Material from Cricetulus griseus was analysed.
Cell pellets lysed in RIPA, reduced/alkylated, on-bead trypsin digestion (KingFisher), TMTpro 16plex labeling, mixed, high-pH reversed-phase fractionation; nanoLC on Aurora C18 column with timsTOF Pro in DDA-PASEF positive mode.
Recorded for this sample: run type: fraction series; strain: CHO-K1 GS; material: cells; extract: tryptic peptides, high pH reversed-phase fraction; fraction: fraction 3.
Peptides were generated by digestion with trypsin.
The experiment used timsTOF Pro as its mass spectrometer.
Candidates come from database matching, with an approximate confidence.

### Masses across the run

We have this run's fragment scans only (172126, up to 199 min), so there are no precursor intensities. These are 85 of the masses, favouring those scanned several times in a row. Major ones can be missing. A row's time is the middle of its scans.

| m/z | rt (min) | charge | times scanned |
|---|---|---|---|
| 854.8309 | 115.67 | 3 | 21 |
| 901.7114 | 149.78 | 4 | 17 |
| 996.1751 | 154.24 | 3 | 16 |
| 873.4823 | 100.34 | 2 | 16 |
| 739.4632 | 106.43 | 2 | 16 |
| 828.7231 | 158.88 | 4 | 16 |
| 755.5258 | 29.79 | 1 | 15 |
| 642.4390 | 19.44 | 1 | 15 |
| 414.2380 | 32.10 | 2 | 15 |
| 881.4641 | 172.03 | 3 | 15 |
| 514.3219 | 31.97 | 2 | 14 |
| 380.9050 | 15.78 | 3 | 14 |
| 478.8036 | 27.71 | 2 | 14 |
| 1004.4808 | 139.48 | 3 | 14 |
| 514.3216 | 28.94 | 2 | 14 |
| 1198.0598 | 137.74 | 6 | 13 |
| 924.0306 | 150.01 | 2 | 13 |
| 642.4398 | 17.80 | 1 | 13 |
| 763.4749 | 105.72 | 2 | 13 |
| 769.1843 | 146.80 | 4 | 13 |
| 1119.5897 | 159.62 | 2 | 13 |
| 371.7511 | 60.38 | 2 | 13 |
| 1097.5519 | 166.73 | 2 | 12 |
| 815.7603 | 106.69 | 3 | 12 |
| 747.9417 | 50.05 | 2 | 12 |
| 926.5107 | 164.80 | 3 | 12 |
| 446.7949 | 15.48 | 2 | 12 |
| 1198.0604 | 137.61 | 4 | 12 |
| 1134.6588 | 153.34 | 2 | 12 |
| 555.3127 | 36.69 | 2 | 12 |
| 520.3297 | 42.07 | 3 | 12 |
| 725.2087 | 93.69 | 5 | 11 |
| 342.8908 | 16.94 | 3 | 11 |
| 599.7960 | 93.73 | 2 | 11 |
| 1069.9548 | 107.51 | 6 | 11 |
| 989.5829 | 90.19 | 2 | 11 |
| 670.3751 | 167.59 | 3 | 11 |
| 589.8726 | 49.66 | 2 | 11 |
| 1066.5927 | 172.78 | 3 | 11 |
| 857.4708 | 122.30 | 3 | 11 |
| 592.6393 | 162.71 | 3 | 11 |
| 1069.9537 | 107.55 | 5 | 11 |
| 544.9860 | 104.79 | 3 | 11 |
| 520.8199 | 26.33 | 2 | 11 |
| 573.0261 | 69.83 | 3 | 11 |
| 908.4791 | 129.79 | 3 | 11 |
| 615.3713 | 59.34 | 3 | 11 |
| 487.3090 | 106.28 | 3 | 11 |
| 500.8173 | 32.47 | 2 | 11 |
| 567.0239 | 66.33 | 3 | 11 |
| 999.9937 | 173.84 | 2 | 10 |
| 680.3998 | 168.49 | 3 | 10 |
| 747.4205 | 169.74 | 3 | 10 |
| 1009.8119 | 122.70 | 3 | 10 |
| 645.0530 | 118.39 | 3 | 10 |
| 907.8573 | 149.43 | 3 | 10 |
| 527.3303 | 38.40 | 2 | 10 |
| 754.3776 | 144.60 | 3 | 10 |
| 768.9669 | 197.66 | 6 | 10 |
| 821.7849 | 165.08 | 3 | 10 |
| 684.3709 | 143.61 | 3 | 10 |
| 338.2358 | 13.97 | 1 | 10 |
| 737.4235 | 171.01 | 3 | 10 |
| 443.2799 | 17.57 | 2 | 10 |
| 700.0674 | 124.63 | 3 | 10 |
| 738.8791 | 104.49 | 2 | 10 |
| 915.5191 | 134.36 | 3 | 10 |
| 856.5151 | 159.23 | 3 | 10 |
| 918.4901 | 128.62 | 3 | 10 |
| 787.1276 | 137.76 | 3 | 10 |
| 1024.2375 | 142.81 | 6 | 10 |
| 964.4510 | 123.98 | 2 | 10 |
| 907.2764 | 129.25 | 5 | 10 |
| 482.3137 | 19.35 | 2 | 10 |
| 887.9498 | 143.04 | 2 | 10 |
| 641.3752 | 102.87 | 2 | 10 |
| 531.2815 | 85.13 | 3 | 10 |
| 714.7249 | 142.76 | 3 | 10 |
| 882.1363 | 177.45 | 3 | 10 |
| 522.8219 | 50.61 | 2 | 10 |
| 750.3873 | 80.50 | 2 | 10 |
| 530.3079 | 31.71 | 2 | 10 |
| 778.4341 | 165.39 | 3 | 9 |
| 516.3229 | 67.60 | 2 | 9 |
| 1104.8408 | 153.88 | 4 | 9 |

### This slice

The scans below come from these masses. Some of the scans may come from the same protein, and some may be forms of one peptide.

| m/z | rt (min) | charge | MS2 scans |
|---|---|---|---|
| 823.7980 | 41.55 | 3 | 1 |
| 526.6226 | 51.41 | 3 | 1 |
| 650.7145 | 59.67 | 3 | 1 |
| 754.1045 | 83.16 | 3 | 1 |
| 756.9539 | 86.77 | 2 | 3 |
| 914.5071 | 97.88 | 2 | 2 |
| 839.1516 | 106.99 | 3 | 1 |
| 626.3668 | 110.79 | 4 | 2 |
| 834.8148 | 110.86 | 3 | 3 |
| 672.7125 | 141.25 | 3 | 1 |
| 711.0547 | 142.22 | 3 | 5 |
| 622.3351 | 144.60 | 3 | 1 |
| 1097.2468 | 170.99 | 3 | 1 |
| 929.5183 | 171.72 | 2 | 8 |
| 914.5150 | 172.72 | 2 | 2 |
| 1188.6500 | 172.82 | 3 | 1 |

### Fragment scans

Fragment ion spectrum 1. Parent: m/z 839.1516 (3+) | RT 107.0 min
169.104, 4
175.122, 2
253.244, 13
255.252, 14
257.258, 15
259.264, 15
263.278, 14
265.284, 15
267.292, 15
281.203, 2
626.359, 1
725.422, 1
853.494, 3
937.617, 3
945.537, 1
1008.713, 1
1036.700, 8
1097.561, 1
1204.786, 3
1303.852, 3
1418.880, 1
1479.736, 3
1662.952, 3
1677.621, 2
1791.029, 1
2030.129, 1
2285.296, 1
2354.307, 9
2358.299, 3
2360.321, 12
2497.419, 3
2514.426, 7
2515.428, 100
Ranked matches: {"[+304.2071]-K[+304.2071]LSVPAVDEDQVSAPVPR": 0.90}
Matched peaks:
169.104, 4 <unknown>
175.122, 2 <y1>
253.244, 13 <unknown>
255.252, 14 <unknown>
257.258, 15 <unknown>
259.264, 15 <unknown>
263.278, 14 <unknown>
265.284, 15 <unknown>
267.292, 15 <unknown>
281.203, 2 <unknown>
626.359, 1 <y6>
725.422, 1 <y7>
853.494, 3 <y8>
937.617, 3 <b3>
945.537, 1 <b12++>
1008.713, 1 <unknown>
1036.700, 8 <b4>
1097.561, 1 <y10>
1204.786, 3 <b6>
1303.852, 3 <b7>
1418.880, 1 <b8>
1479.736, 3 <y14>
1662.952, 3 <b10>
1677.621, 2 <unknown>
1791.029, 1 <b11>
2030.129, 1 <b14-H2O>
2285.296, 1 <unknown>
2354.307, 9 <unknown>
2358.299, 3 <unknown>
2360.321, 12 <unknown>
2497.419, 3 <unknown>
2514.426, 7 <unknown>
2515.428, 100 <p>

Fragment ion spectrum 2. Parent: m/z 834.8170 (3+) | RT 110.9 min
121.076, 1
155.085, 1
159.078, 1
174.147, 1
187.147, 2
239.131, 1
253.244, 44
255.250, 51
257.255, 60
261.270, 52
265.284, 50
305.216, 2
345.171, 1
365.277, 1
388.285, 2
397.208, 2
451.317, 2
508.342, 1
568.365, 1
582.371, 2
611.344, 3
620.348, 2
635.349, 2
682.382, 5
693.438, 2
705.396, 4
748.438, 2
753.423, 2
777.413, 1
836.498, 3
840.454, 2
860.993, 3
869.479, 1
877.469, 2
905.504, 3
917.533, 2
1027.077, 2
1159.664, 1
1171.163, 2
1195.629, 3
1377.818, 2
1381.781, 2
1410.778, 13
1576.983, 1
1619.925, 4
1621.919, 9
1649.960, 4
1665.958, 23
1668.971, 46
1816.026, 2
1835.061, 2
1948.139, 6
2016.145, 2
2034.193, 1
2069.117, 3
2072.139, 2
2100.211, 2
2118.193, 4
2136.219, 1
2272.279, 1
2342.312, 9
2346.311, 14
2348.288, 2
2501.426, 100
Ranked matches: {"[+304.2071]-QAMLENASDIK[+304.2071]LEK[+304.2071]": 0.90}
Matched peaks:
121.076, 1 <unknown>
155.085, 1 <unknown>
159.078, 1 <unknown>
174.147, 1 <unknown>
187.147, 2 <unknown>
239.131, 1 <unknown>
253.244, 44 <unknown>
255.250, 51 <unknown>
257.255, 60 <unknown>
261.270, 52 <unknown>
265.284, 50 <unknown>
305.216, 2 <unknown>
345.171, 1 <unknown>
365.277, 1 <unknown>
388.285, 2 <unknown>
397.208, 2 <unknown>
451.317, 2 <y1>
508.342, 1 <unknown>
568.365, 1 <unknown>
582.371, 2 <unknown>
611.344, 3 <unknown>
620.348, 2 <unknown>
635.349, 2 <b3>
682.382, 5 <unknown>
693.438, 2 <y3>
705.396, 4 <unknown>
748.438, 2 <b4>
753.423, 2 <unknown>
777.413, 1 <unknown>
836.498, 3 <unknown>
840.454, 2 <unknown>
860.993, 3 <unknown>
869.479, 1 <unknown>
877.469, 2 <b5>
905.504, 3 <b11++>
917.533, 2 <unknown>
1027.077, 2 <y13-NH3++>
1159.664, 1 <unknown>
1171.163, 2 <unknown>
1195.629, 3 <unknown>
1377.818, 2 <unknown>
1381.781, 2 <unknown>
1410.778, 13 <unknown>
1576.983, 1 <unknown>
1619.925, 4 <unknown>
1621.919, 9 <unknown>
1649.960, 4 <unknown>
1665.958, 23 <unknown>
1668.971, 46 <unknown>
1816.026, 2 <unknown>
1835.061, 2 <unknown>
1948.139, 6 <unknown>
2016.145, 2 <unknown>
2034.193, 1 <unknown>
2069.117, 3 <unknown>
2072.139, 2 <unknown>
2100.211, 2 <unknown>
2118.193, 4 <unknown>
2136.219, 1 <unknown>
2272.279, 1 <unknown>
2342.312, 9 <unknown>
2346.311, 14 <unknown>
2348.288, 2 <unknown>
2501.426, 100 <unknown>

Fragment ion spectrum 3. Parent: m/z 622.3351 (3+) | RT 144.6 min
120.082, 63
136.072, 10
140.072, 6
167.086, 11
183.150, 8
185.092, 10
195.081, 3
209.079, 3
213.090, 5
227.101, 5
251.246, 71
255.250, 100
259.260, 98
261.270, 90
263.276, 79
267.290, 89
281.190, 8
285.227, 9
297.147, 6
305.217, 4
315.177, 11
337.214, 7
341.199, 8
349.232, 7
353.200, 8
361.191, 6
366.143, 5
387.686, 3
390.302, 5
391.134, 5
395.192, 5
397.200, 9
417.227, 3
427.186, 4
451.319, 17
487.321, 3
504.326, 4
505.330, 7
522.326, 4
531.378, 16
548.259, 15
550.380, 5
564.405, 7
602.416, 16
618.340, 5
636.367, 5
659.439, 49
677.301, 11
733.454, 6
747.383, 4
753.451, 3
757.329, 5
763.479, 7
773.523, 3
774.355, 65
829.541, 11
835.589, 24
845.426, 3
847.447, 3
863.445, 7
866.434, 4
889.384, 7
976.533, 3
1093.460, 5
Ranked matches: {"[+304.2071]-ILAGLGFDPEMQNR": 0.99}
Matched peaks:
120.082, 63 <Imm-F>
136.072, 10 <unknown>
140.072, 6 <unknown>
167.086, 11 <unknown>
183.150, 8 <unknown>
185.092, 10 <unknown>
195.081, 3 <unknown>
209.079, 3 <unknown>
213.090, 5 <unknown>
227.101, 5 <unknown>
251.246, 71 <unknown>
255.250, 100 <unknown>
259.260, 98 <unknown>
261.270, 90 <unknown>
263.276, 79 <unknown>
267.290, 89 <unknown>
281.190, 8 <unknown>
285.227, 9 <unknown>
297.147, 6 <unknown>
305.217, 4 <unknown>
315.177, 11 <unknown>
337.214, 7 <unknown>
341.199, 8 <unknown>
349.232, 7 <unknown>
353.200, 8 <unknown>
361.191, 6 <unknown>
366.143, 5 <unknown>
387.686, 3 <y6++>
390.302, 5 <a1>
391.134, 5 <unknown>
395.192, 5 <unknown>
397.200, 9 <unknown>
417.227, 3 <y3>
427.186, 4 <unknown>
451.319, 17 <unknown>
487.321, 3 <unknown>
504.326, 4 <unknown>
505.330, 7 <unknown>
522.326, 4 <unknown>
531.378, 16 <b2>
548.259, 15 <y4>
550.380, 5 <unknown>
564.405, 7 <unknown>
602.416, 16 <b3>
618.340, 5 <unknown>
636.367, 5 <unknown>
659.439, 49 <b4>
677.301, 11 <y5>
733.454, 6 <unknown>
747.383, 4 <unknown>
753.451, 3 <unknown>
757.329, 5 <y6-NH3>
763.479, 7 <unknown>
773.523, 3 <unknown>
774.355, 65 <y6>
829.541, 11 <b6>
835.589, 24 <unknown>
845.426, 3 <unknown>
847.447, 3 <unknown>
863.445, 7 <unknown>
866.434, 4 <unknown>
889.384, 7 <y7>
976.533, 3 <unknown>
1093.460, 5 <y9>

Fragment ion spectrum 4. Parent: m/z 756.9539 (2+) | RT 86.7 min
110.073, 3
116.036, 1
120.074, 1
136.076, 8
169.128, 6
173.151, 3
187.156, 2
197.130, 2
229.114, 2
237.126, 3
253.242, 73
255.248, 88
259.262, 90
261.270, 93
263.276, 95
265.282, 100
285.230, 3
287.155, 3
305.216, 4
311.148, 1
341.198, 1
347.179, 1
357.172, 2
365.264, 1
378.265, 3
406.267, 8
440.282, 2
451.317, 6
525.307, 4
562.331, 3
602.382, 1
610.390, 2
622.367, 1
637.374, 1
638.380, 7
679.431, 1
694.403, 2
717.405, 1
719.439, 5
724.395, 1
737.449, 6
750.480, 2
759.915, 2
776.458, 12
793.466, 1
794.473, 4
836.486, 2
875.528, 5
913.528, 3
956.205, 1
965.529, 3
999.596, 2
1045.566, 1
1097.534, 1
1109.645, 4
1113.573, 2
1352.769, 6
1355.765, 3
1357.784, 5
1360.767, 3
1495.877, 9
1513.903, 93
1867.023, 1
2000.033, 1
Ranked matches: {"[+304.2071]-YGLVGPNGK[+304.2071]": 0.90}
Matched peaks:
110.073, 3 <unknown>
116.036, 1 <unknown>
120.074, 1 <unknown>
136.076, 8 <Imm-Y>
169.128, 6 <unknown>
173.151, 3 <unknown>
187.156, 2 <unknown>
197.130, 2 <unknown>
229.114, 2 <unknown>
237.126, 3 <unknown>
253.242, 73 <unknown>
255.248, 88 <unknown>
259.262, 90 <unknown>
261.270, 93 <unknown>
263.276, 95 <unknown>
265.282, 100 <unknown>
285.230, 3 <unknown>
287.155, 3 <unknown>
305.216, 4 <tag ion>
311.148, 1 <unknown>
341.198, 1 <unknown>
347.179, 1 <unknown>
357.172, 2 <unknown>
365.264, 1 <unknown>
378.265, 3 <unknown>
406.267, 8 <unknown>
440.282, 2 <a1>
451.317, 6 <y1>
525.307, 4 <b2>
562.331, 3 <unknown>
602.382, 1 <unknown>
610.390, 2 <a3>
622.367, 1 <unknown>
637.374, 1 <unknown>
638.380, 7 <b3>
679.431, 1 <unknown>
694.403, 2 <unknown>
717.405, 1 <unknown>
719.439, 5 <y4>
724.395, 1 <unknown>
737.449, 6 <b4>
750.480, 2 <unknown>
759.915, 2 <unknown>
776.458, 12 <y5>
793.466, 1 <unknown>
794.473, 4 <b5>
836.486, 2 <unknown>
875.528, 5 <y6>
913.528, 3 <unknown>
956.205, 1 <unknown>
965.529, 3 <unknown>
999.596, 2 <unknown>
1045.566, 1 <b8-NH3>
1097.534, 1 <unknown>
1109.645, 4 <unknown>
1113.573, 2 <unknown>
1352.769, 6 <unknown>
1355.765, 3 <unknown>
1357.784, 5 <unknown>
1360.767, 3 <unknown>
1495.877, 9 <unknown>
1513.903, 93 <unknown>
1867.023, 1 <unknown>
2000.033, 1 <unknown>

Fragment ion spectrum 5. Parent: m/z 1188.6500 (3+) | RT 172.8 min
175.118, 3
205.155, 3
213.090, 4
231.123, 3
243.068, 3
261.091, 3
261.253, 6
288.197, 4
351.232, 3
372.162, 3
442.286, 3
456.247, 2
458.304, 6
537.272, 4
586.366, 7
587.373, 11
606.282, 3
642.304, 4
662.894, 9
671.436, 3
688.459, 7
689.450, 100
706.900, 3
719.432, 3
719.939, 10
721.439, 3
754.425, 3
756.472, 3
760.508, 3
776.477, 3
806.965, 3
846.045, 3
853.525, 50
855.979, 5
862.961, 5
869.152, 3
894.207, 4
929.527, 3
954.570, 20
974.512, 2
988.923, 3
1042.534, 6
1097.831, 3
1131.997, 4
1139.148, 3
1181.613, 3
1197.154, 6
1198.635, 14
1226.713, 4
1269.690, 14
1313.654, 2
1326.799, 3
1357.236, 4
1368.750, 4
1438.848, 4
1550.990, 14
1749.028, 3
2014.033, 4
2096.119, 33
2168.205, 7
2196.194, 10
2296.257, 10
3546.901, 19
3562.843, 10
Ranked matches: {"[+304.2071]-ALSIPPNIDVLLC[+57.0215]EQEVVADETPAVQAVLR": 0.90}
Matched peaks:
175.118, 3 <y1>
205.155, 3 <unknown>
213.090, 4 <unknown>
231.123, 3 <unknown>
243.068, 3 <unknown>
261.091, 3 <unknown>
261.253, 6 <unknown>
288.197, 4 <unknown>
351.232, 3 <unknown>
372.162, 3 <unknown>
442.286, 3 <unknown>
456.247, 2 <internal-QEVV>
458.304, 6 <y4>
537.272, 4 <unknown>
586.366, 7 <y5>
587.373, 11 <unknown>
606.282, 3 <unknown>
642.304, 4 <unknown>
662.894, 9 <unknown>
671.436, 3 <b4-H2O>
688.459, 7 <unknown>
689.450, 100 <b4>
706.900, 3 <unknown>
719.432, 3 <unknown>
719.939, 10 <unknown>
721.439, 3 <unknown>
754.425, 3 <unknown>
756.472, 3 <y7>
760.508, 3 <unknown>
776.477, 3 <unknown>
806.965, 3 <unknown>
846.045, 3 <unknown>
853.525, 50 <y8>
855.979, 5 <unknown>
862.961, 5 <y16++>
869.152, 3 <unknown>
894.207, 4 <unknown>
929.527, 3 <unknown>
954.570, 20 <y9>
974.512, 2 <unknown>
988.923, 3 <unknown>
1042.534, 6 <unknown>
1097.831, 3 <unknown>
1131.997, 4 <unknown>
1139.148, 3 <unknown>
1181.613, 3 <y11-NH3>
1197.154, 6 <unknown>
1198.635, 14 <y11>
1226.713, 4 <unknown>
1269.690, 14 <y12>
1313.654, 2 <unknown>
1326.799, 3 <unknown>
1357.236, 4 <unknown>
1368.750, 4 <y13>
1438.848, 4 <unknown>
1550.990, 14 <unknown>
1749.028, 3 <unknown>
2014.033, 4 <unknown>
2096.119, 33 <unknown>
2168.205, 7 <a17>
2196.194, 10 <b17>
2296.257, 10 <unknown>
3546.901, 19 <unknown>
3562.843, 10 <unknown>

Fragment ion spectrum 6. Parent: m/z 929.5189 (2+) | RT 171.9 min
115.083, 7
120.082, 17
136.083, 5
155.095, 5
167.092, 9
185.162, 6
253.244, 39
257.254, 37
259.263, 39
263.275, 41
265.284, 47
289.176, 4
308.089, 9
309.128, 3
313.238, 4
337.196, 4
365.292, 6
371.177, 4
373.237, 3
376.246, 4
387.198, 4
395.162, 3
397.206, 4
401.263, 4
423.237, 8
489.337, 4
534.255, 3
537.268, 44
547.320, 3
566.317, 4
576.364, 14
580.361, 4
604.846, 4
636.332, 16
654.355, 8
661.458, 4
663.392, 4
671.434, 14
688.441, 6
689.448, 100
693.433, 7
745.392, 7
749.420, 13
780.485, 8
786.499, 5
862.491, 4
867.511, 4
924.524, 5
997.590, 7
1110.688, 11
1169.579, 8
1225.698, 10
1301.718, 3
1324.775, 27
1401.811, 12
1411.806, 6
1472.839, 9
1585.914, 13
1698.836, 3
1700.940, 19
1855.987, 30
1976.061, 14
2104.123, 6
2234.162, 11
Ranked matches: {"[+304.2071]-ALSIPPNIDVLLC[+57.0215]E": 0.99}
Matched peaks:
115.083, 7 <unknown>
120.082, 17 <unknown>
136.083, 5 <unknown>
155.095, 5 <unknown>
167.092, 9 <unknown>
185.162, 6 <unknown>
253.244, 39 <unknown>
257.254, 37 <unknown>
259.263, 39 <unknown>
263.275, 41 <unknown>
265.284, 47 <unknown>
289.176, 4 <unknown>
308.089, 9 <y2>
309.128, 3 <unknown>
313.238, 4 <unknown>
337.196, 4 <unknown>
365.292, 6 <unknown>
371.177, 4 <unknown>
373.237, 3 <unknown>
376.246, 4 <b1>
387.198, 4 <unknown>
395.162, 3 <unknown>
397.206, 4 <unknown>
401.263, 4 <unknown>
423.237, 8 <unknown>
489.337, 4 <b2>
534.255, 3 <y4>
537.268, 44 <unknown>
547.320, 3 <unknown>
566.317, 4 <unknown>
576.364, 14 <b3>
580.361, 4 <unknown>
604.846, 4 <unknown>
636.332, 16 <internal-PPNIDV>
654.355, 8 <unknown>
661.458, 4 <unknown>
663.392, 4 <unknown>
671.434, 14 <b4-H2O>
688.441, 6 <unknown>
689.448, 100 <b4>
693.433, 7 <unknown>
745.392, 7 <unknown>
749.420, 13 <unknown>
780.485, 8 <unknown>
786.499, 5 <b5>
862.491, 4 <unknown>
867.511, 4 <unknown>
924.524, 5 <unknown>
997.590, 7 <b7>
1110.688, 11 <b8>
1169.579, 8 <y10>
1225.698, 10 <b9>
1301.718, 3 <unknown>
1324.775, 27 <b10>
1401.811, 12 <unknown>
1411.806, 6 <unknown>
1472.839, 9 <unknown>
1585.914, 13 <unknown>
1698.836, 3 <unknown>
1700.940, 19 <unknown>
1855.987, 30 <unknown>
1976.061, 14 <unknown>
2104.123, 6 <unknown>
2234.162, 11 <unknown>

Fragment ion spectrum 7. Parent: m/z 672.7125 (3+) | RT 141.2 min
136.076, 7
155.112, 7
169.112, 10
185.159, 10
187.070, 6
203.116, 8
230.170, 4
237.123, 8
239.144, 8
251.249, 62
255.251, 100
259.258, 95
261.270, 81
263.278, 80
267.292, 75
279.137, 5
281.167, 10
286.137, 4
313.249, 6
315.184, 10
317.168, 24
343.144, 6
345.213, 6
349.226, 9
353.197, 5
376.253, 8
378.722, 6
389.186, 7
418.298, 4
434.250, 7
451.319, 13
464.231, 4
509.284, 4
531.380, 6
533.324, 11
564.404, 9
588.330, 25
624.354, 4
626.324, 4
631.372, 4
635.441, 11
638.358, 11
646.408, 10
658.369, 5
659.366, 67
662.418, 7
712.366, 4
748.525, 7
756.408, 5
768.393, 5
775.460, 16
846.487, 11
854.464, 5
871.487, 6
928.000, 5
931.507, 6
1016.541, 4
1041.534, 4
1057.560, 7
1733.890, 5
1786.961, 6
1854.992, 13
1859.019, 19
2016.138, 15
Ranked matches: {"[+304.2071]-EVLEALGEVMVNRPR": 0.90}
Matched peaks:
136.076, 7 <unknown>
155.112, 7 <unknown>
169.112, 10 <unknown>
185.159, 10 <unknown>
187.070, 6 <unknown>
203.116, 8 <unknown>
230.170, 4 <unknown>
237.123, 8 <unknown>
239.144, 8 <unknown>
251.249, 62 <unknown>
255.251, 100 <unknown>
259.258, 95 <unknown>
261.270, 81 <unknown>
263.278, 80 <unknown>
267.292, 75 <unknown>
279.137, 5 <unknown>
281.167, 10 <unknown>
286.137, 4 <unknown>
313.249, 6 <unknown>
315.184, 10 <unknown>
317.168, 24 <unknown>
343.144, 6 <unknown>
345.213, 6 <unknown>
349.226, 9 <unknown>
353.197, 5 <unknown>
376.253, 8 <unknown>
378.722, 6 <unknown>
389.186, 7 <unknown>
418.298, 4 <unknown>
434.250, 7 <b1>
451.319, 13 <unknown>
464.231, 4 <unknown>
509.284, 4 <unknown>
531.380, 6 <unknown>
533.324, 11 <b2>
564.404, 9 <unknown>
588.330, 25 <unknown>
624.354, 4 <y5-NH3>
626.324, 4 <unknown>
631.372, 4 <unknown>
635.441, 11 <unknown>
638.358, 11 <unknown>
646.408, 10 <b3>
658.369, 5 <unknown>
659.366, 67 <unknown>
662.418, 7 <unknown>
712.366, 4 <unknown>
748.525, 7 <unknown>
756.408, 5 <unknown>
768.393, 5 <unknown>
775.460, 16 <b4>
846.487, 11 <b5>
854.464, 5 <y7-NH3>
871.487, 6 <y7>
928.000, 5 <unknown>
931.507, 6 <unknown>
1016.541, 4 <unknown>
1041.534, 4 <unknown>
1057.560, 7 <y9>
1733.890, 5 <unknown>
1786.961, 6 <unknown>
1854.992, 13 <unknown>
1859.019, 19 <unknown>
2016.138, 15 <unknown>
Another precursor seems to contribute: [+304.2071]-APDAPPWTELAIK[+304.2071], charge 3, m/z 673.06; its peaks: 451.319: y1, 564.404: y2, 588.330: b3, 635.441: y3, 659.366: b4, 748.525: y4

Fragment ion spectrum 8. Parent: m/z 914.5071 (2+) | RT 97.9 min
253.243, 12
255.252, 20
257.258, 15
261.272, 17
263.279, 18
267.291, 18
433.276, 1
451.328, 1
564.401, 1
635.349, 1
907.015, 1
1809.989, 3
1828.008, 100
Ranked matches: {"[+304.2071]-QAMLENASDIK[+304.2071]": 0.90}
Matched peaks:
253.243, 12 <unknown>
255.252, 20 <unknown>
257.258, 15 <unknown>
261.272, 17 <unknown>
263.279, 18 <unknown>
267.291, 18 <unknown>
433.276, 1 <b1>
451.328, 1 <y1>
564.401, 1 <y2>
635.349, 1 <b3>
907.015, 1 <unknown>
1809.989, 3 <unknown>
1828.008, 100 <p>

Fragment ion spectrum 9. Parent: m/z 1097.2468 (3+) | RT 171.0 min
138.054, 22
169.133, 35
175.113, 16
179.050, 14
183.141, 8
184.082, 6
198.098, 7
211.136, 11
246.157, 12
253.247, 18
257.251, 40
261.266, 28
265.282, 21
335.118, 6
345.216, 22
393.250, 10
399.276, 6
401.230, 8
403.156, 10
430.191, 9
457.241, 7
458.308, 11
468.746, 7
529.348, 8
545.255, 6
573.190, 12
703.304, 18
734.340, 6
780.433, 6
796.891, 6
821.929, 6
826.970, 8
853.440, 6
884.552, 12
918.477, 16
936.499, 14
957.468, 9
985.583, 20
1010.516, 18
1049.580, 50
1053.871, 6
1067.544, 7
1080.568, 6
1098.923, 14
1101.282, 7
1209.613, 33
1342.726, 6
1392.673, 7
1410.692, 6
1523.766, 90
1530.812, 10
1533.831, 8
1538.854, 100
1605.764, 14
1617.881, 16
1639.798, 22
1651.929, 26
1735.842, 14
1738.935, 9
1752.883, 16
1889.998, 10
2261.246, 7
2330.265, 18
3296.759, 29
Ranked matches: {"[+304.2071]-DLSSTQLC[+57.0215]SNLDLPVEDLTNQIALVAR": 0.90}
Matched peaks:
138.054, 22 <unknown>
169.133, 35 <unknown>
175.113, 16 <unknown>
179.050, 14 <unknown>
183.141, 8 <unknown>
184.082, 6 <unknown>
198.098, 7 <unknown>
211.136, 11 <unknown>
246.157, 12 <y2>
253.247, 18 <unknown>
257.251, 40 <unknown>
261.266, 28 <unknown>
265.282, 21 <unknown>
335.118, 6 <unknown>
345.216, 22 <unknown>
393.250, 10 <unknown>
399.276, 6 <unknown>
401.230, 8 <unknown>
403.156, 10 <unknown>
430.191, 9 <internal-SNLD>
457.241, 7 <internal-LTNQ>
458.308, 11 <y4>
468.746, 7 <unknown>
529.348, 8 <y5>
545.255, 6 <unknown>
573.190, 12 <unknown>
703.304, 18 <unknown>
734.340, 6 <unknown>
780.433, 6 <unknown>
796.891, 6 <unknown>
821.929, 6 <unknown>
826.970, 8 <unknown>
853.440, 6 <unknown>
884.552, 12 <unknown>
918.477, 16 <b6-H2O>
936.499, 14 <b6>
957.468, 9 <unknown>
985.583, 20 <y9>
1010.516, 18 <unknown>
1049.580, 50 <b7>
1053.871, 6 <unknown>
1067.544, 7 <unknown>
1080.568, 6 <unknown>
1098.923, 14 <unknown>
1101.282, 7 <unknown>
1209.613, 33 <b8>
1342.726, 6 <y12>
1392.673, 7 <b10-H2O>
1410.692, 6 <b10>
1523.766, 90 <b11>
1530.812, 10 <unknown>
1533.831, 8 <unknown>
1538.854, 100 <y14>
1605.764, 14 <unknown>
1617.881, 16 <unknown>
1639.798, 22 <unknown>
1651.929, 26 <y15>
1735.842, 14 <unknown>
1738.935, 9 <unknown>
1752.883, 16 <unknown>
1889.998, 10 <unknown>
2261.246, 7 <unknown>
2330.265, 18 <unknown>
3296.759, 29 <unknown>

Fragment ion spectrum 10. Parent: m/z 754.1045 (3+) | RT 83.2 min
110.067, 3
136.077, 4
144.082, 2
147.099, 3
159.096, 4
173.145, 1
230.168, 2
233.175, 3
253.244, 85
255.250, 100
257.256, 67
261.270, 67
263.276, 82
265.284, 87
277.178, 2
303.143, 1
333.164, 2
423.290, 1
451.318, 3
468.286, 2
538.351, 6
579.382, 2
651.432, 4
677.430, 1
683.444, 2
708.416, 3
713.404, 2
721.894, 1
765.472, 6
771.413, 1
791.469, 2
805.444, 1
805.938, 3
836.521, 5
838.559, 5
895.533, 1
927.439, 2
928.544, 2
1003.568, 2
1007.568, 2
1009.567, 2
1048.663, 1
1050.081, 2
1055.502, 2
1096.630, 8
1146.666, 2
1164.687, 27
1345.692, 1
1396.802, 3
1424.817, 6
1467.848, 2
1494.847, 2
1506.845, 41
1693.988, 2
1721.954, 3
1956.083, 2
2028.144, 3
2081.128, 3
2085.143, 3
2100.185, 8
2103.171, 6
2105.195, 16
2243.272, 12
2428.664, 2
Ranked matches: {"[+304.2071]-TK[+304.2071]PNDPYANLSK[+304.2071]": 0.90}
Matched peaks:
110.067, 3 <unknown>
136.077, 4 <Imm-Y>
144.082, 2 <unknown>
147.099, 3 <unknown>
159.096, 4 <unknown>
173.145, 1 <unknown>
230.168, 2 <unknown>
233.175, 3 <unknown>
253.244, 85 <unknown>
255.250, 100 <unknown>
257.256, 67 <unknown>
261.270, 67 <unknown>
263.276, 82 <unknown>
265.284, 87 <unknown>
277.178, 2 <unknown>
303.143, 1 <unknown>
333.164, 2 <unknown>
423.290, 1 <unknown>
451.318, 3 <y1>
468.286, 2 <unknown>
538.351, 6 <y2>
579.382, 2 <unknown>
651.432, 4 <y3>
677.430, 1 <unknown>
683.444, 2 <unknown>
708.416, 3 <unknown>
713.404, 2 <unknown>
721.894, 1 <unknown>
765.472, 6 <y4>
771.413, 1 <unknown>
791.469, 2 <unknown>
805.444, 1 <b9++>
805.938, 3 <unknown>
836.521, 5 <y5>
838.559, 5 <b2>
895.533, 1 <unknown>
927.439, 2 <unknown>
928.544, 2 <unknown>
1003.568, 2 <unknown>
1007.568, 2 <unknown>
1009.567, 2 <unknown>
1048.663, 1 <unknown>
1050.081, 2 <unknown>
1055.502, 2 <unknown>
1096.630, 8 <y7>
1146.666, 2 <b5-H2O>
1164.687, 27 <b5>
1345.692, 1 <unknown>
1396.802, 3 <a7>
1424.817, 6 <b7>
1467.848, 2 <unknown>
1494.847, 2 <unknown>
1506.845, 41 <unknown>
1693.988, 2 <unknown>
1721.954, 3 <unknown>
1956.083, 2 <unknown>
2028.144, 3 <unknown>
2081.128, 3 <unknown>
2085.143, 3 <unknown>
2100.185, 8 <unknown>
2103.171, 6 <unknown>
2105.195, 16 <unknown>
2243.272, 12 <unknown>
2428.664, 2 <unknown>

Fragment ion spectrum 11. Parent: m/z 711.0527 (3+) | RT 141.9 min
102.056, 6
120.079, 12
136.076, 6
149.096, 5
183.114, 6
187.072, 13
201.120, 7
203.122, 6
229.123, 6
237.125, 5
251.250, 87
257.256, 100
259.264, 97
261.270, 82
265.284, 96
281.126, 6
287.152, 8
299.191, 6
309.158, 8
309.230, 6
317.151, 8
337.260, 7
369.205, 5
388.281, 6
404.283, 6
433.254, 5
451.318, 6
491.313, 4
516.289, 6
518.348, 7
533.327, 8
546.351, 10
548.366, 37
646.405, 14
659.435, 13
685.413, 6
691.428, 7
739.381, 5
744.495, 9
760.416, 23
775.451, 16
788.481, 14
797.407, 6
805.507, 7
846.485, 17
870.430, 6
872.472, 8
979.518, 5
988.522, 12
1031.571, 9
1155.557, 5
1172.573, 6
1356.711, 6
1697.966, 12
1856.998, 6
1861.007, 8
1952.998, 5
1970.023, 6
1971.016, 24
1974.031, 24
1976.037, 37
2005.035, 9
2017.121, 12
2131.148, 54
Compared with scan 7, the neutral mass is about 115.02 Da heavier. Recurring here: that scan's b2, b3, b4 and b5. Shifted by that mass: that scan's y9 to 1172.573 (y10 here).
Ranked matches: {"[+304.2071]-EVLEALGEVMVNRPRD": 0.90}
Matched peaks:
102.056, 6 <Imm-E>
120.079, 12 <unknown>
136.076, 6 <unknown>
149.096, 5 <unknown>
183.114, 6 <unknown>
187.072, 13 <unknown>
201.120, 7 <unknown>
203.122, 6 <unknown>
229.123, 6 <unknown>
237.125, 5 <unknown>
251.250, 87 <unknown>
257.256, 100 <unknown>
259.264, 97 <unknown>
261.270, 82 <unknown>
265.284, 96 <unknown>
281.126, 6 <unknown>
287.152, 8 <unknown>
299.191, 6 <unknown>
309.158, 8 <unknown>
309.230, 6 <unknown>
317.151, 8 <unknown>
337.260, 7 <unknown>
369.205, 5 <unknown>
388.281, 6 <unknown>
404.283, 6 <unknown>
433.254, 5 <unknown>
451.318, 6 <unknown>
491.313, 4 <unknown>
516.289, 6 <unknown>
518.348, 7 <unknown>
533.327, 8 <b2>
546.351, 10 <unknown>
548.366, 37 <unknown>
646.405, 14 <b3>
659.435, 13 <unknown>
685.413, 6 <unknown>
691.428, 7 <unknown>
739.381, 5 <y6-NH3>
744.495, 9 <unknown>
760.416, 23 <unknown>
775.451, 16 <b4>
788.481, 14 <unknown>
797.407, 6 <unknown>
805.507, 7 <unknown>
846.485, 17 <b5>
870.430, 6 <y7-NH3>
872.472, 8 <unknown>
979.518, 5 <unknown>
988.522, 12 <unknown>
1031.571, 9 <unknown>
1155.557, 5 <y10-NH3>
1172.573, 6 <y10>
1356.711, 6 <y12>
1697.966, 12 <unknown>
1856.998, 6 <unknown>
1861.007, 8 <unknown>
1952.998, 5 <unknown>
1970.023, 6 <unknown>
1971.016, 24 <unknown>
1974.031, 24 <unknown>
1976.037, 37 <unknown>
2005.035, 9 <unknown>
2017.121, 12 <unknown>
2131.148, 54 <p>
Another precursor seems to contribute: [+304.2071]-QILENELQIPVPK[+304.2071], charge 3, m/z 710.43; its peaks: 451.318: y1, 659.435: b3, 744.495: y4, 788.481: b4, 1031.571: b6

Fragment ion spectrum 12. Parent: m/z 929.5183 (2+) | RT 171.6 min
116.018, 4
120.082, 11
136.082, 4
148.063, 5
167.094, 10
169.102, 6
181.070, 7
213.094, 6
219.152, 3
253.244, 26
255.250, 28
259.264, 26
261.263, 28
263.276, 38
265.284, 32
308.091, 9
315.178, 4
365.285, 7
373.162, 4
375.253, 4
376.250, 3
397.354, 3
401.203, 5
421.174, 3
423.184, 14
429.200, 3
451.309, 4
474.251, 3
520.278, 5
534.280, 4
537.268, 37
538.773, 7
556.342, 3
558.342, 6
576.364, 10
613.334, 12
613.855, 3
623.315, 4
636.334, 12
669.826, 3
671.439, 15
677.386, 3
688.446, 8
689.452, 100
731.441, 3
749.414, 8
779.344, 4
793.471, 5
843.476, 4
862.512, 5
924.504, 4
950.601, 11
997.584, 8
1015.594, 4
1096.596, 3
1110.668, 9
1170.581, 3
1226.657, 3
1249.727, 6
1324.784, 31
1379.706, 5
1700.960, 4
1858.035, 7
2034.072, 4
The same precursor as scan 6 and at about the same time. The peaks in common include scan 6's b1, b3, b4, b7, b8, b10 and y2.
Ranked matches: {"[+304.2071]-ALSIPPNIDVLLC[+57.0215]E": 0.99}
Matched peaks:
116.018, 4 <unknown>
120.082, 11 <unknown>
136.082, 4 <unknown>
148.063, 5 <y1>
167.094, 10 <unknown>
169.102, 6 <unknown>
181.070, 7 <unknown>
213.094, 6 <unknown>
219.152, 3 <unknown>
253.244, 26 <unknown>
255.250, 28 <unknown>
259.264, 26 <unknown>
261.263, 28 <unknown>
263.276, 38 <unknown>
265.284, 32 <unknown>
308.091, 9 <y2>
315.178, 4 <unknown>
365.285, 7 <unknown>
373.162, 4 <unknown>
375.253, 4 <unknown>
376.250, 3 <b1>
397.354, 3 <unknown>
401.203, 5 <unknown>
421.174, 3 <y3>
423.184, 14 <unknown>
429.200, 3 <unknown>
451.309, 4 <unknown>
474.251, 3 <unknown>
520.278, 5 <unknown>
534.280, 4 <unknown>
537.268, 37 <internal-PPNID>
538.773, 7 <unknown>
556.342, 3 <unknown>
558.342, 6 <unknown>
576.364, 10 <b3>
613.334, 12 <unknown>
613.855, 3 <unknown>
623.315, 4 <unknown>
636.334, 12 <internal-PPNIDV>
669.826, 3 <unknown>
671.439, 15 <b4-H2O>
677.386, 3 <unknown>
688.446, 8 <unknown>
689.452, 100 <b4>
731.441, 3 <unknown>
749.414, 8 <unknown>
779.344, 4 <unknown>
793.471, 5 <unknown>
843.476, 4 <unknown>
862.512, 5 <unknown>
924.504, 4 <unknown>
950.601, 11 <unknown>
997.584, 8 <b7>
1015.594, 4 <unknown>
1096.596, 3 <unknown>
1110.668, 9 <b8>
1170.581, 3 <unknown>
1226.657, 3 <unknown>
1249.727, 6 <unknown>
1324.784, 31 <b10>
1379.706, 5 <unknown>
1700.960, 4 <unknown>
1858.035, 7 <p>
2034.072, 4 <unknown>

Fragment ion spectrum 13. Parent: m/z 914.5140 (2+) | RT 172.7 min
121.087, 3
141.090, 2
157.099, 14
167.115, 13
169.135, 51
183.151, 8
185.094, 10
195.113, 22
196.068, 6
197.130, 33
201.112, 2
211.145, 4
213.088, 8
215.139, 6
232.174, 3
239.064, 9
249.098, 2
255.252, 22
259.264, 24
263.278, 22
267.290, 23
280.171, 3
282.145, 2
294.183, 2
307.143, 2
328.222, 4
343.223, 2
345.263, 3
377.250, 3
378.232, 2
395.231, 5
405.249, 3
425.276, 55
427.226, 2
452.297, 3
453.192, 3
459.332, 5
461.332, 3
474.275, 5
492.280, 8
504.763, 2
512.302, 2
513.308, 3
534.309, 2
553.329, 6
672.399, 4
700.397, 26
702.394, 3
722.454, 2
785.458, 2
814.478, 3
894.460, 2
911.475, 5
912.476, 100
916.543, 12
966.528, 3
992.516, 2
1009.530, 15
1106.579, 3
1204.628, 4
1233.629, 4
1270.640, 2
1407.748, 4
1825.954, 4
Ranked matches: {"[+304.2071]-FTFPDPPPLSPPVL": 0.99}
Matched peaks:
121.087, 3 <unknown>
141.090, 2 <unknown>
157.099, 14 <unknown>
167.115, 13 <unknown>
169.135, 51 <unknown>
183.151, 8 <unknown>
185.094, 10 <unknown>
195.113, 22 <unknown>
196.068, 6 <unknown>
197.130, 33 <unknown>
201.112, 2 <unknown>
211.145, 4 <unknown>
213.088, 8 <unknown>
215.139, 6 <unknown>
232.174, 3 <unknown>
239.064, 9 <unknown>
249.098, 2 <unknown>
255.252, 22 <unknown>
259.264, 24 <unknown>
263.278, 22 <unknown>
267.290, 23 <unknown>
280.171, 3 <unknown>
282.145, 2 <internal-SPP>
294.183, 2 <internal-PPV>
307.143, 2 <unknown>
328.222, 4 <y3>
343.223, 2 <unknown>
345.263, 3 <unknown>
377.250, 3 <unknown>
378.232, 2 <unknown>
395.231, 5 <internal-PPLS>
405.249, 3 <internal-PPPL>
425.276, 55 <y4>
427.226, 2 <unknown>
452.297, 3 <unknown>
453.192, 3 <unknown>
459.332, 5 <unknown>
461.332, 3 <unknown>
474.275, 5 <unknown>
492.280, 8 <internal-PPPLS>
504.763, 2 <unknown>
512.302, 2 <y5>
513.308, 3 <unknown>
534.309, 2 <unknown>
553.329, 6 <b2>
672.399, 4 <a3>
700.397, 26 <b3>
702.394, 3 <unknown>
722.454, 2 <unknown>
785.458, 2 <unknown>
814.478, 3 <unknown>
894.460, 2 <b5-H2O>
911.475, 5 <unknown>
912.476, 100 <b5>
916.543, 12 <y9>
966.528, 3 <unknown>
992.516, 2 <unknown>
1009.530, 15 <b6>
1106.579, 3 <b7>
1204.628, 4 <unknown>
1233.629, 4 <unknown>
1270.640, 2 <unknown>
1407.748, 4 <unknown>
1825.954, 4 <unknown>

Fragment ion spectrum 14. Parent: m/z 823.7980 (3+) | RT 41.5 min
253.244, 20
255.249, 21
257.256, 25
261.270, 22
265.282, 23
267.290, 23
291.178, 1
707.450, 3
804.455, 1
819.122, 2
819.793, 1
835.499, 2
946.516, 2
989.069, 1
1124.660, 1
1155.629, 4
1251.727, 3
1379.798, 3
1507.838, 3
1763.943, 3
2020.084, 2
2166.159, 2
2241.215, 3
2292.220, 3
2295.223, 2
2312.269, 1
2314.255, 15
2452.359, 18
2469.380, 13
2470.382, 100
Ranked matches: {"[+304.2071]-K[+304.2071]EQQQQQQQQQK[+304.2071]": 0.60}
Matched peaks:
253.244, 20 <unknown>
255.249, 21 <unknown>
257.256, 25 <unknown>
261.270, 22 <unknown>
265.282, 23 <unknown>
267.290, 23 <unknown>
291.178, 1 <unknown>
707.450, 3 <y3>
804.455, 1 <unknown>
819.122, 2 <unknown>
819.793, 1 <unknown>
835.499, 2 <y4>
946.516, 2 <y5-NH3>
989.069, 1 <unknown>
1124.660, 1 <unknown>
1155.629, 4 <unknown>
1251.727, 3 <unknown>
1379.798, 3 <unknown>
1507.838, 3 <unknown>
1763.943, 3 <unknown>
2020.084, 2 <unknown>
2166.159, 2 <unknown>
2241.215, 3 <unknown>
2292.220, 3 <unknown>
2295.223, 2 <unknown>
2312.269, 1 <unknown>
2314.255, 15 <unknown>
2452.359, 18 <unknown>
2469.380, 13 <unknown>
2470.382, 100 <unknown>

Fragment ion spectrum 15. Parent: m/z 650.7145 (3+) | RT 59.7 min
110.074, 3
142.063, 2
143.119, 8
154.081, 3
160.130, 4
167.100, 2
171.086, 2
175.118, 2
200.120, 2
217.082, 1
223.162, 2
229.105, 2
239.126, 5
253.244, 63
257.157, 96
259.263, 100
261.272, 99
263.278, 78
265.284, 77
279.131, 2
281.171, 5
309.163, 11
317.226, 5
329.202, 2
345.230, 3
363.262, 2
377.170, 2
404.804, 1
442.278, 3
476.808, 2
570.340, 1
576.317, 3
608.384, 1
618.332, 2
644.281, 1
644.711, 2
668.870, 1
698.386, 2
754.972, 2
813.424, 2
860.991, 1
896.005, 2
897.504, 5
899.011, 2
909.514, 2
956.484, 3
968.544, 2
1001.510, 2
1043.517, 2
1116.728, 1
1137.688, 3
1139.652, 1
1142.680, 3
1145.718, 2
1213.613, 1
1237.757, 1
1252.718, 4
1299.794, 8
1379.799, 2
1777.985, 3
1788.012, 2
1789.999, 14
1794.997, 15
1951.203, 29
Ranked matches: {"[+304.2071]-K[+304.2071]AVSEEQQPGLR": 0.90}
Matched peaks:
110.074, 3 <unknown>
142.063, 2 <unknown>
143.119, 8 <unknown>
154.081, 3 <unknown>
160.130, 4 <unknown>
167.100, 2 <unknown>
171.086, 2 <unknown>
175.118, 2 <y1>
200.120, 2 <unknown>
217.082, 1 <unknown>
223.162, 2 <unknown>
229.105, 2 <unknown>
239.126, 5 <unknown>
253.244, 63 <unknown>
257.157, 96 <unknown>
259.263, 100 <unknown>
261.272, 99 <unknown>
263.278, 78 <unknown>
265.284, 77 <unknown>
279.131, 2 <unknown>
281.171, 5 <unknown>
309.163, 11 <unknown>
317.226, 5 <unknown>
329.202, 2 <unknown>
345.230, 3 <y3>
363.262, 2 <unknown>
377.170, 2 <unknown>
404.804, 1 <unknown>
442.278, 3 <y4>
476.808, 2 <unknown>
570.340, 1 <y5>
576.317, 3 <unknown>
608.384, 1 <unknown>
618.332, 2 <unknown>
644.281, 1 <unknown>
644.711, 2 <p-H2O+++>
668.870, 1 <unknown>
698.386, 2 <y6>
754.972, 2 <unknown>
813.424, 2 <unknown>
860.991, 1 <unknown>
896.005, 2 <unknown>
897.504, 5 <unknown>
899.011, 2 <unknown>
909.514, 2 <unknown>
956.484, 3 <y8>
968.544, 2 <unknown>
1001.510, 2 <unknown>
1043.517, 2 <y9>
1116.728, 1 <unknown>
1137.688, 3 <unknown>
1139.652, 1 <unknown>
1142.680, 3 <unknown>
1145.718, 2 <unknown>
1213.613, 1 <y11>
1237.757, 1 <unknown>
1252.718, 4 <b6>
1299.794, 8 <unknown>
1379.799, 2 <unknown>
1777.985, 3 <unknown>
1788.012, 2 <unknown>
1789.999, 14 <unknown>
1794.997, 15 <unknown>
1951.203, 29 <unknown>

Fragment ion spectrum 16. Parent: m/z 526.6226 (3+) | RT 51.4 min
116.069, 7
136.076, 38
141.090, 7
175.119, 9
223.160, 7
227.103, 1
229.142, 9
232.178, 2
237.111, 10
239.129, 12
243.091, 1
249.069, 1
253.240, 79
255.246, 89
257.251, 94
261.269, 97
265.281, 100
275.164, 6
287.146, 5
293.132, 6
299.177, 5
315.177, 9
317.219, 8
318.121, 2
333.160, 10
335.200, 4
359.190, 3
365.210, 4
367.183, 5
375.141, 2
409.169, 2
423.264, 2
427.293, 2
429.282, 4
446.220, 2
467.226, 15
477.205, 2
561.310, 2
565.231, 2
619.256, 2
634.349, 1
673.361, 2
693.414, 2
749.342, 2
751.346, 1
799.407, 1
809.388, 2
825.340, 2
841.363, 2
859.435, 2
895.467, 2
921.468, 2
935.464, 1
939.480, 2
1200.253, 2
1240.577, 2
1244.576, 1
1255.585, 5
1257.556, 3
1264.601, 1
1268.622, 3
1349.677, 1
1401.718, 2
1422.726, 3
Ranked matches: {"[+304.2071]-K[+304.2071]QMDYER": 0.85}
Matched peaks:
116.069, 7 <unknown>
136.076, 38 <Imm-Y>
141.090, 7 <unknown>
175.119, 9 <y1>
223.160, 7 <unknown>
227.103, 1 <unknown>
229.142, 9 <unknown>
232.178, 2 <unknown>
237.111, 10 <unknown>
239.129, 12 <unknown>
243.091, 1 <unknown>
249.069, 1 <unknown>
253.240, 79 <unknown>
255.246, 89 <unknown>
257.251, 94 <unknown>
261.269, 97 <unknown>
265.281, 100 <unknown>
275.164, 6 <unknown>
287.146, 5 <unknown>
293.132, 6 <unknown>
299.177, 5 <unknown>
315.177, 9 <unknown>
317.219, 8 <unknown>
318.121, 2 <unknown>
333.160, 10 <unknown>
335.200, 4 <unknown>
359.190, 3 <unknown>
365.210, 4 <unknown>
367.183, 5 <unknown>
375.141, 2 <unknown>
409.169, 2 <unknown>
423.264, 2 <unknown>
427.293, 2 <unknown>
429.282, 4 <unknown>
446.220, 2 <unknown>
467.226, 15 <y3>
477.205, 2 <unknown>
561.310, 2 <unknown>
565.231, 2 <y4-NH3>
619.256, 2 <unknown>
634.349, 1 <unknown>
673.361, 2 <unknown>
693.414, 2 <unknown>
749.342, 2 <unknown>
751.346, 1 <unknown>
799.407, 1 <unknown>
809.388, 2 <unknown>
825.340, 2 <unknown>
841.363, 2 <y6>
859.435, 2 <unknown>
895.467, 2 <unknown>
921.468, 2 <unknown>
935.464, 1 <unknown>
939.480, 2 <unknown>
1200.253, 2 <unknown>
1240.577, 2 <unknown>
1244.576, 1 <unknown>
1255.585, 5 <unknown>
1257.556, 3 <unknown>
1264.601, 1 <unknown>
1268.622, 3 <unknown>
1349.677, 1 <unknown>
1401.718, 2 <unknown>
1422.726, 3 <unknown>

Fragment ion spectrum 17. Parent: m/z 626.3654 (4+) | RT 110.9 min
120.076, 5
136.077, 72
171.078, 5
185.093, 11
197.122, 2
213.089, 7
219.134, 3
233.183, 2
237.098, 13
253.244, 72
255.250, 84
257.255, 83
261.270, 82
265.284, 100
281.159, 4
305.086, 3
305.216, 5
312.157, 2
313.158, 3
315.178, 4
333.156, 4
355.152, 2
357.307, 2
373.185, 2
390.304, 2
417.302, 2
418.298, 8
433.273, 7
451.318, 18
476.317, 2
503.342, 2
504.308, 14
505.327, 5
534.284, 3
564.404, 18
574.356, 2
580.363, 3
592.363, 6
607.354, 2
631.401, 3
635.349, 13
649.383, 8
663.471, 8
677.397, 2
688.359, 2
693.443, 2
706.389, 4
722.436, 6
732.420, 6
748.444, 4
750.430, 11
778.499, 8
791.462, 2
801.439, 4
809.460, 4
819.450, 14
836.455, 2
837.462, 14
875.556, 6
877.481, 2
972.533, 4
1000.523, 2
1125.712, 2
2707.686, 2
The same neutral mass as scan 2, at another charge and at about the same time. Recurring here: scan 2's b3, b4, b5, y1 and y3.
Ranked matches: {"[+304.2071]-QAMLENASDIK[+304.2071]LEK[+304.2071]": 0.90}
Matched peaks:
120.076, 5 <unknown>
136.077, 72 <unknown>
171.078, 5 <unknown>
185.093, 11 <unknown>
197.122, 2 <unknown>
213.089, 7 <unknown>
219.134, 3 <unknown>
233.183, 2 <unknown>
237.098, 13 <unknown>
253.244, 72 <unknown>
255.250, 84 <unknown>
257.255, 83 <unknown>
261.270, 82 <unknown>
265.284, 100 <unknown>
281.159, 4 <unknown>
305.086, 3 <unknown>
305.216, 5 <tag ion>
312.157, 2 <unknown>
313.158, 3 <unknown>
315.178, 4 <unknown>
333.156, 4 <unknown>
355.152, 2 <unknown>
357.307, 2 <unknown>
373.185, 2 <unknown>
390.304, 2 <unknown>
417.302, 2 <unknown>
418.298, 8 <unknown>
433.273, 7 <b1>
451.318, 18 <y1>
476.317, 2 <a2>
503.342, 2 <unknown>
504.308, 14 <b2>
505.327, 5 <unknown>
534.284, 3 <unknown>
564.404, 18 <unknown>
574.356, 2 <unknown>
580.363, 3 <y2>
592.363, 6 <unknown>
607.354, 2 <a3>
631.401, 3 <unknown>
635.349, 13 <b3>
649.383, 8 <unknown>
663.471, 8 <unknown>
677.397, 2 <unknown>
688.359, 2 <unknown>
693.443, 2 <y3>
706.389, 4 <unknown>
722.436, 6 <unknown>
732.420, 6 <unknown>
748.444, 4 <b4>
750.430, 11 <unknown>
778.499, 8 <unknown>
791.462, 2 <unknown>
801.439, 4 <unknown>
809.460, 4 <unknown>
819.450, 14 <unknown>
836.455, 2 <unknown>
837.462, 14 <unknown>
875.556, 6 <unknown>
877.481, 2 <b5>
972.533, 4 <unknown>
1000.523, 2 <unknown>
1125.712, 2 <unknown>
2707.686, 2 <unknown>

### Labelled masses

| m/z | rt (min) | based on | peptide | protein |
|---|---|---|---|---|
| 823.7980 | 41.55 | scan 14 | [+304.2071]-K[+304.2071]EQQQQQQQQQK[+304.2071] (uncertain) | Abcf1, if the peptide is right |
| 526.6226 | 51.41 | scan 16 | [+304.2071]-K[+304.2071]QMDYER | Abcf1 |
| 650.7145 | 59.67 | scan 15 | [+304.2071]-K[+304.2071]AVSEEQQPGLR | Abcf1 |
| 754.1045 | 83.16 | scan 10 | [+304.2071]-TK[+304.2071]PNDPYANLSK[+304.2071] | Abcf1 |
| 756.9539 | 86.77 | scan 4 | [+304.2071]-YGLVGPNGK[+304.2071] | Abcf1 |
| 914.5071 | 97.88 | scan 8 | [+304.2071]-QAMLENASDIK[+304.2071] | Abcf1 |
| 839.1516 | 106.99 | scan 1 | [+304.2071]-K[+304.2071]LSVPAVDEDQVSAPVPR | Abcf1 |
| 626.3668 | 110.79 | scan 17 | [+304.2071]-QAMLENASDIK[+304.2071]LEK[+304.2071] | Abcf1 |
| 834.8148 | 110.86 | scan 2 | [+304.2071]-QAMLENASDIK[+304.2071]LEK[+304.2071] | Abcf1 |
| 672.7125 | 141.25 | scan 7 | [+304.2071]-EVLEALGEVMVNRPR | Abcf1 |
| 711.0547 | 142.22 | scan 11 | [+304.2071]-EVLEALGEVMVNRPRD | Abcf1 |
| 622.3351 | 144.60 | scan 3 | [+304.2071]-ILAGLGFDPEMQNR | Abcf1 |
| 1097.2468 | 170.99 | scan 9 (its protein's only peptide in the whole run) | [+304.2071]-DLSSTQLC[+57.0215]SNLDLPVEDLTNQIALVAR | Sppl2b (rests on one peptide) |
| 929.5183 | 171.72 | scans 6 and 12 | [+304.2071]-ALSIPPNIDVLLC[+57.0215]E | Abcf1 |
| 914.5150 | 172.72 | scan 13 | [+304.2071]-FTFPDPPPLSPPVL | Abcf1 |
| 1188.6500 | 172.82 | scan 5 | [+304.2071]-ALSIPPNIDVLLC[+57.0215]EQEVVADETPAVQAVLR | Abcf1 |

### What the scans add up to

- Scans 1, 2, 3, 4, 5, 6, 7, 8, 10, 11, 12, 13, 15, 16 and 17: 13 peptides of ATP-binding cassette sub-family F member 1 (Abcf1, A0A9J7J6T0). These scans cover residues 104-121, 165-176, 242-253, 261-267, 293-306, 330-338, 351-380, 432-445, 610-623 and 828-843 of its 843 residues. Scan 14 may belong here too.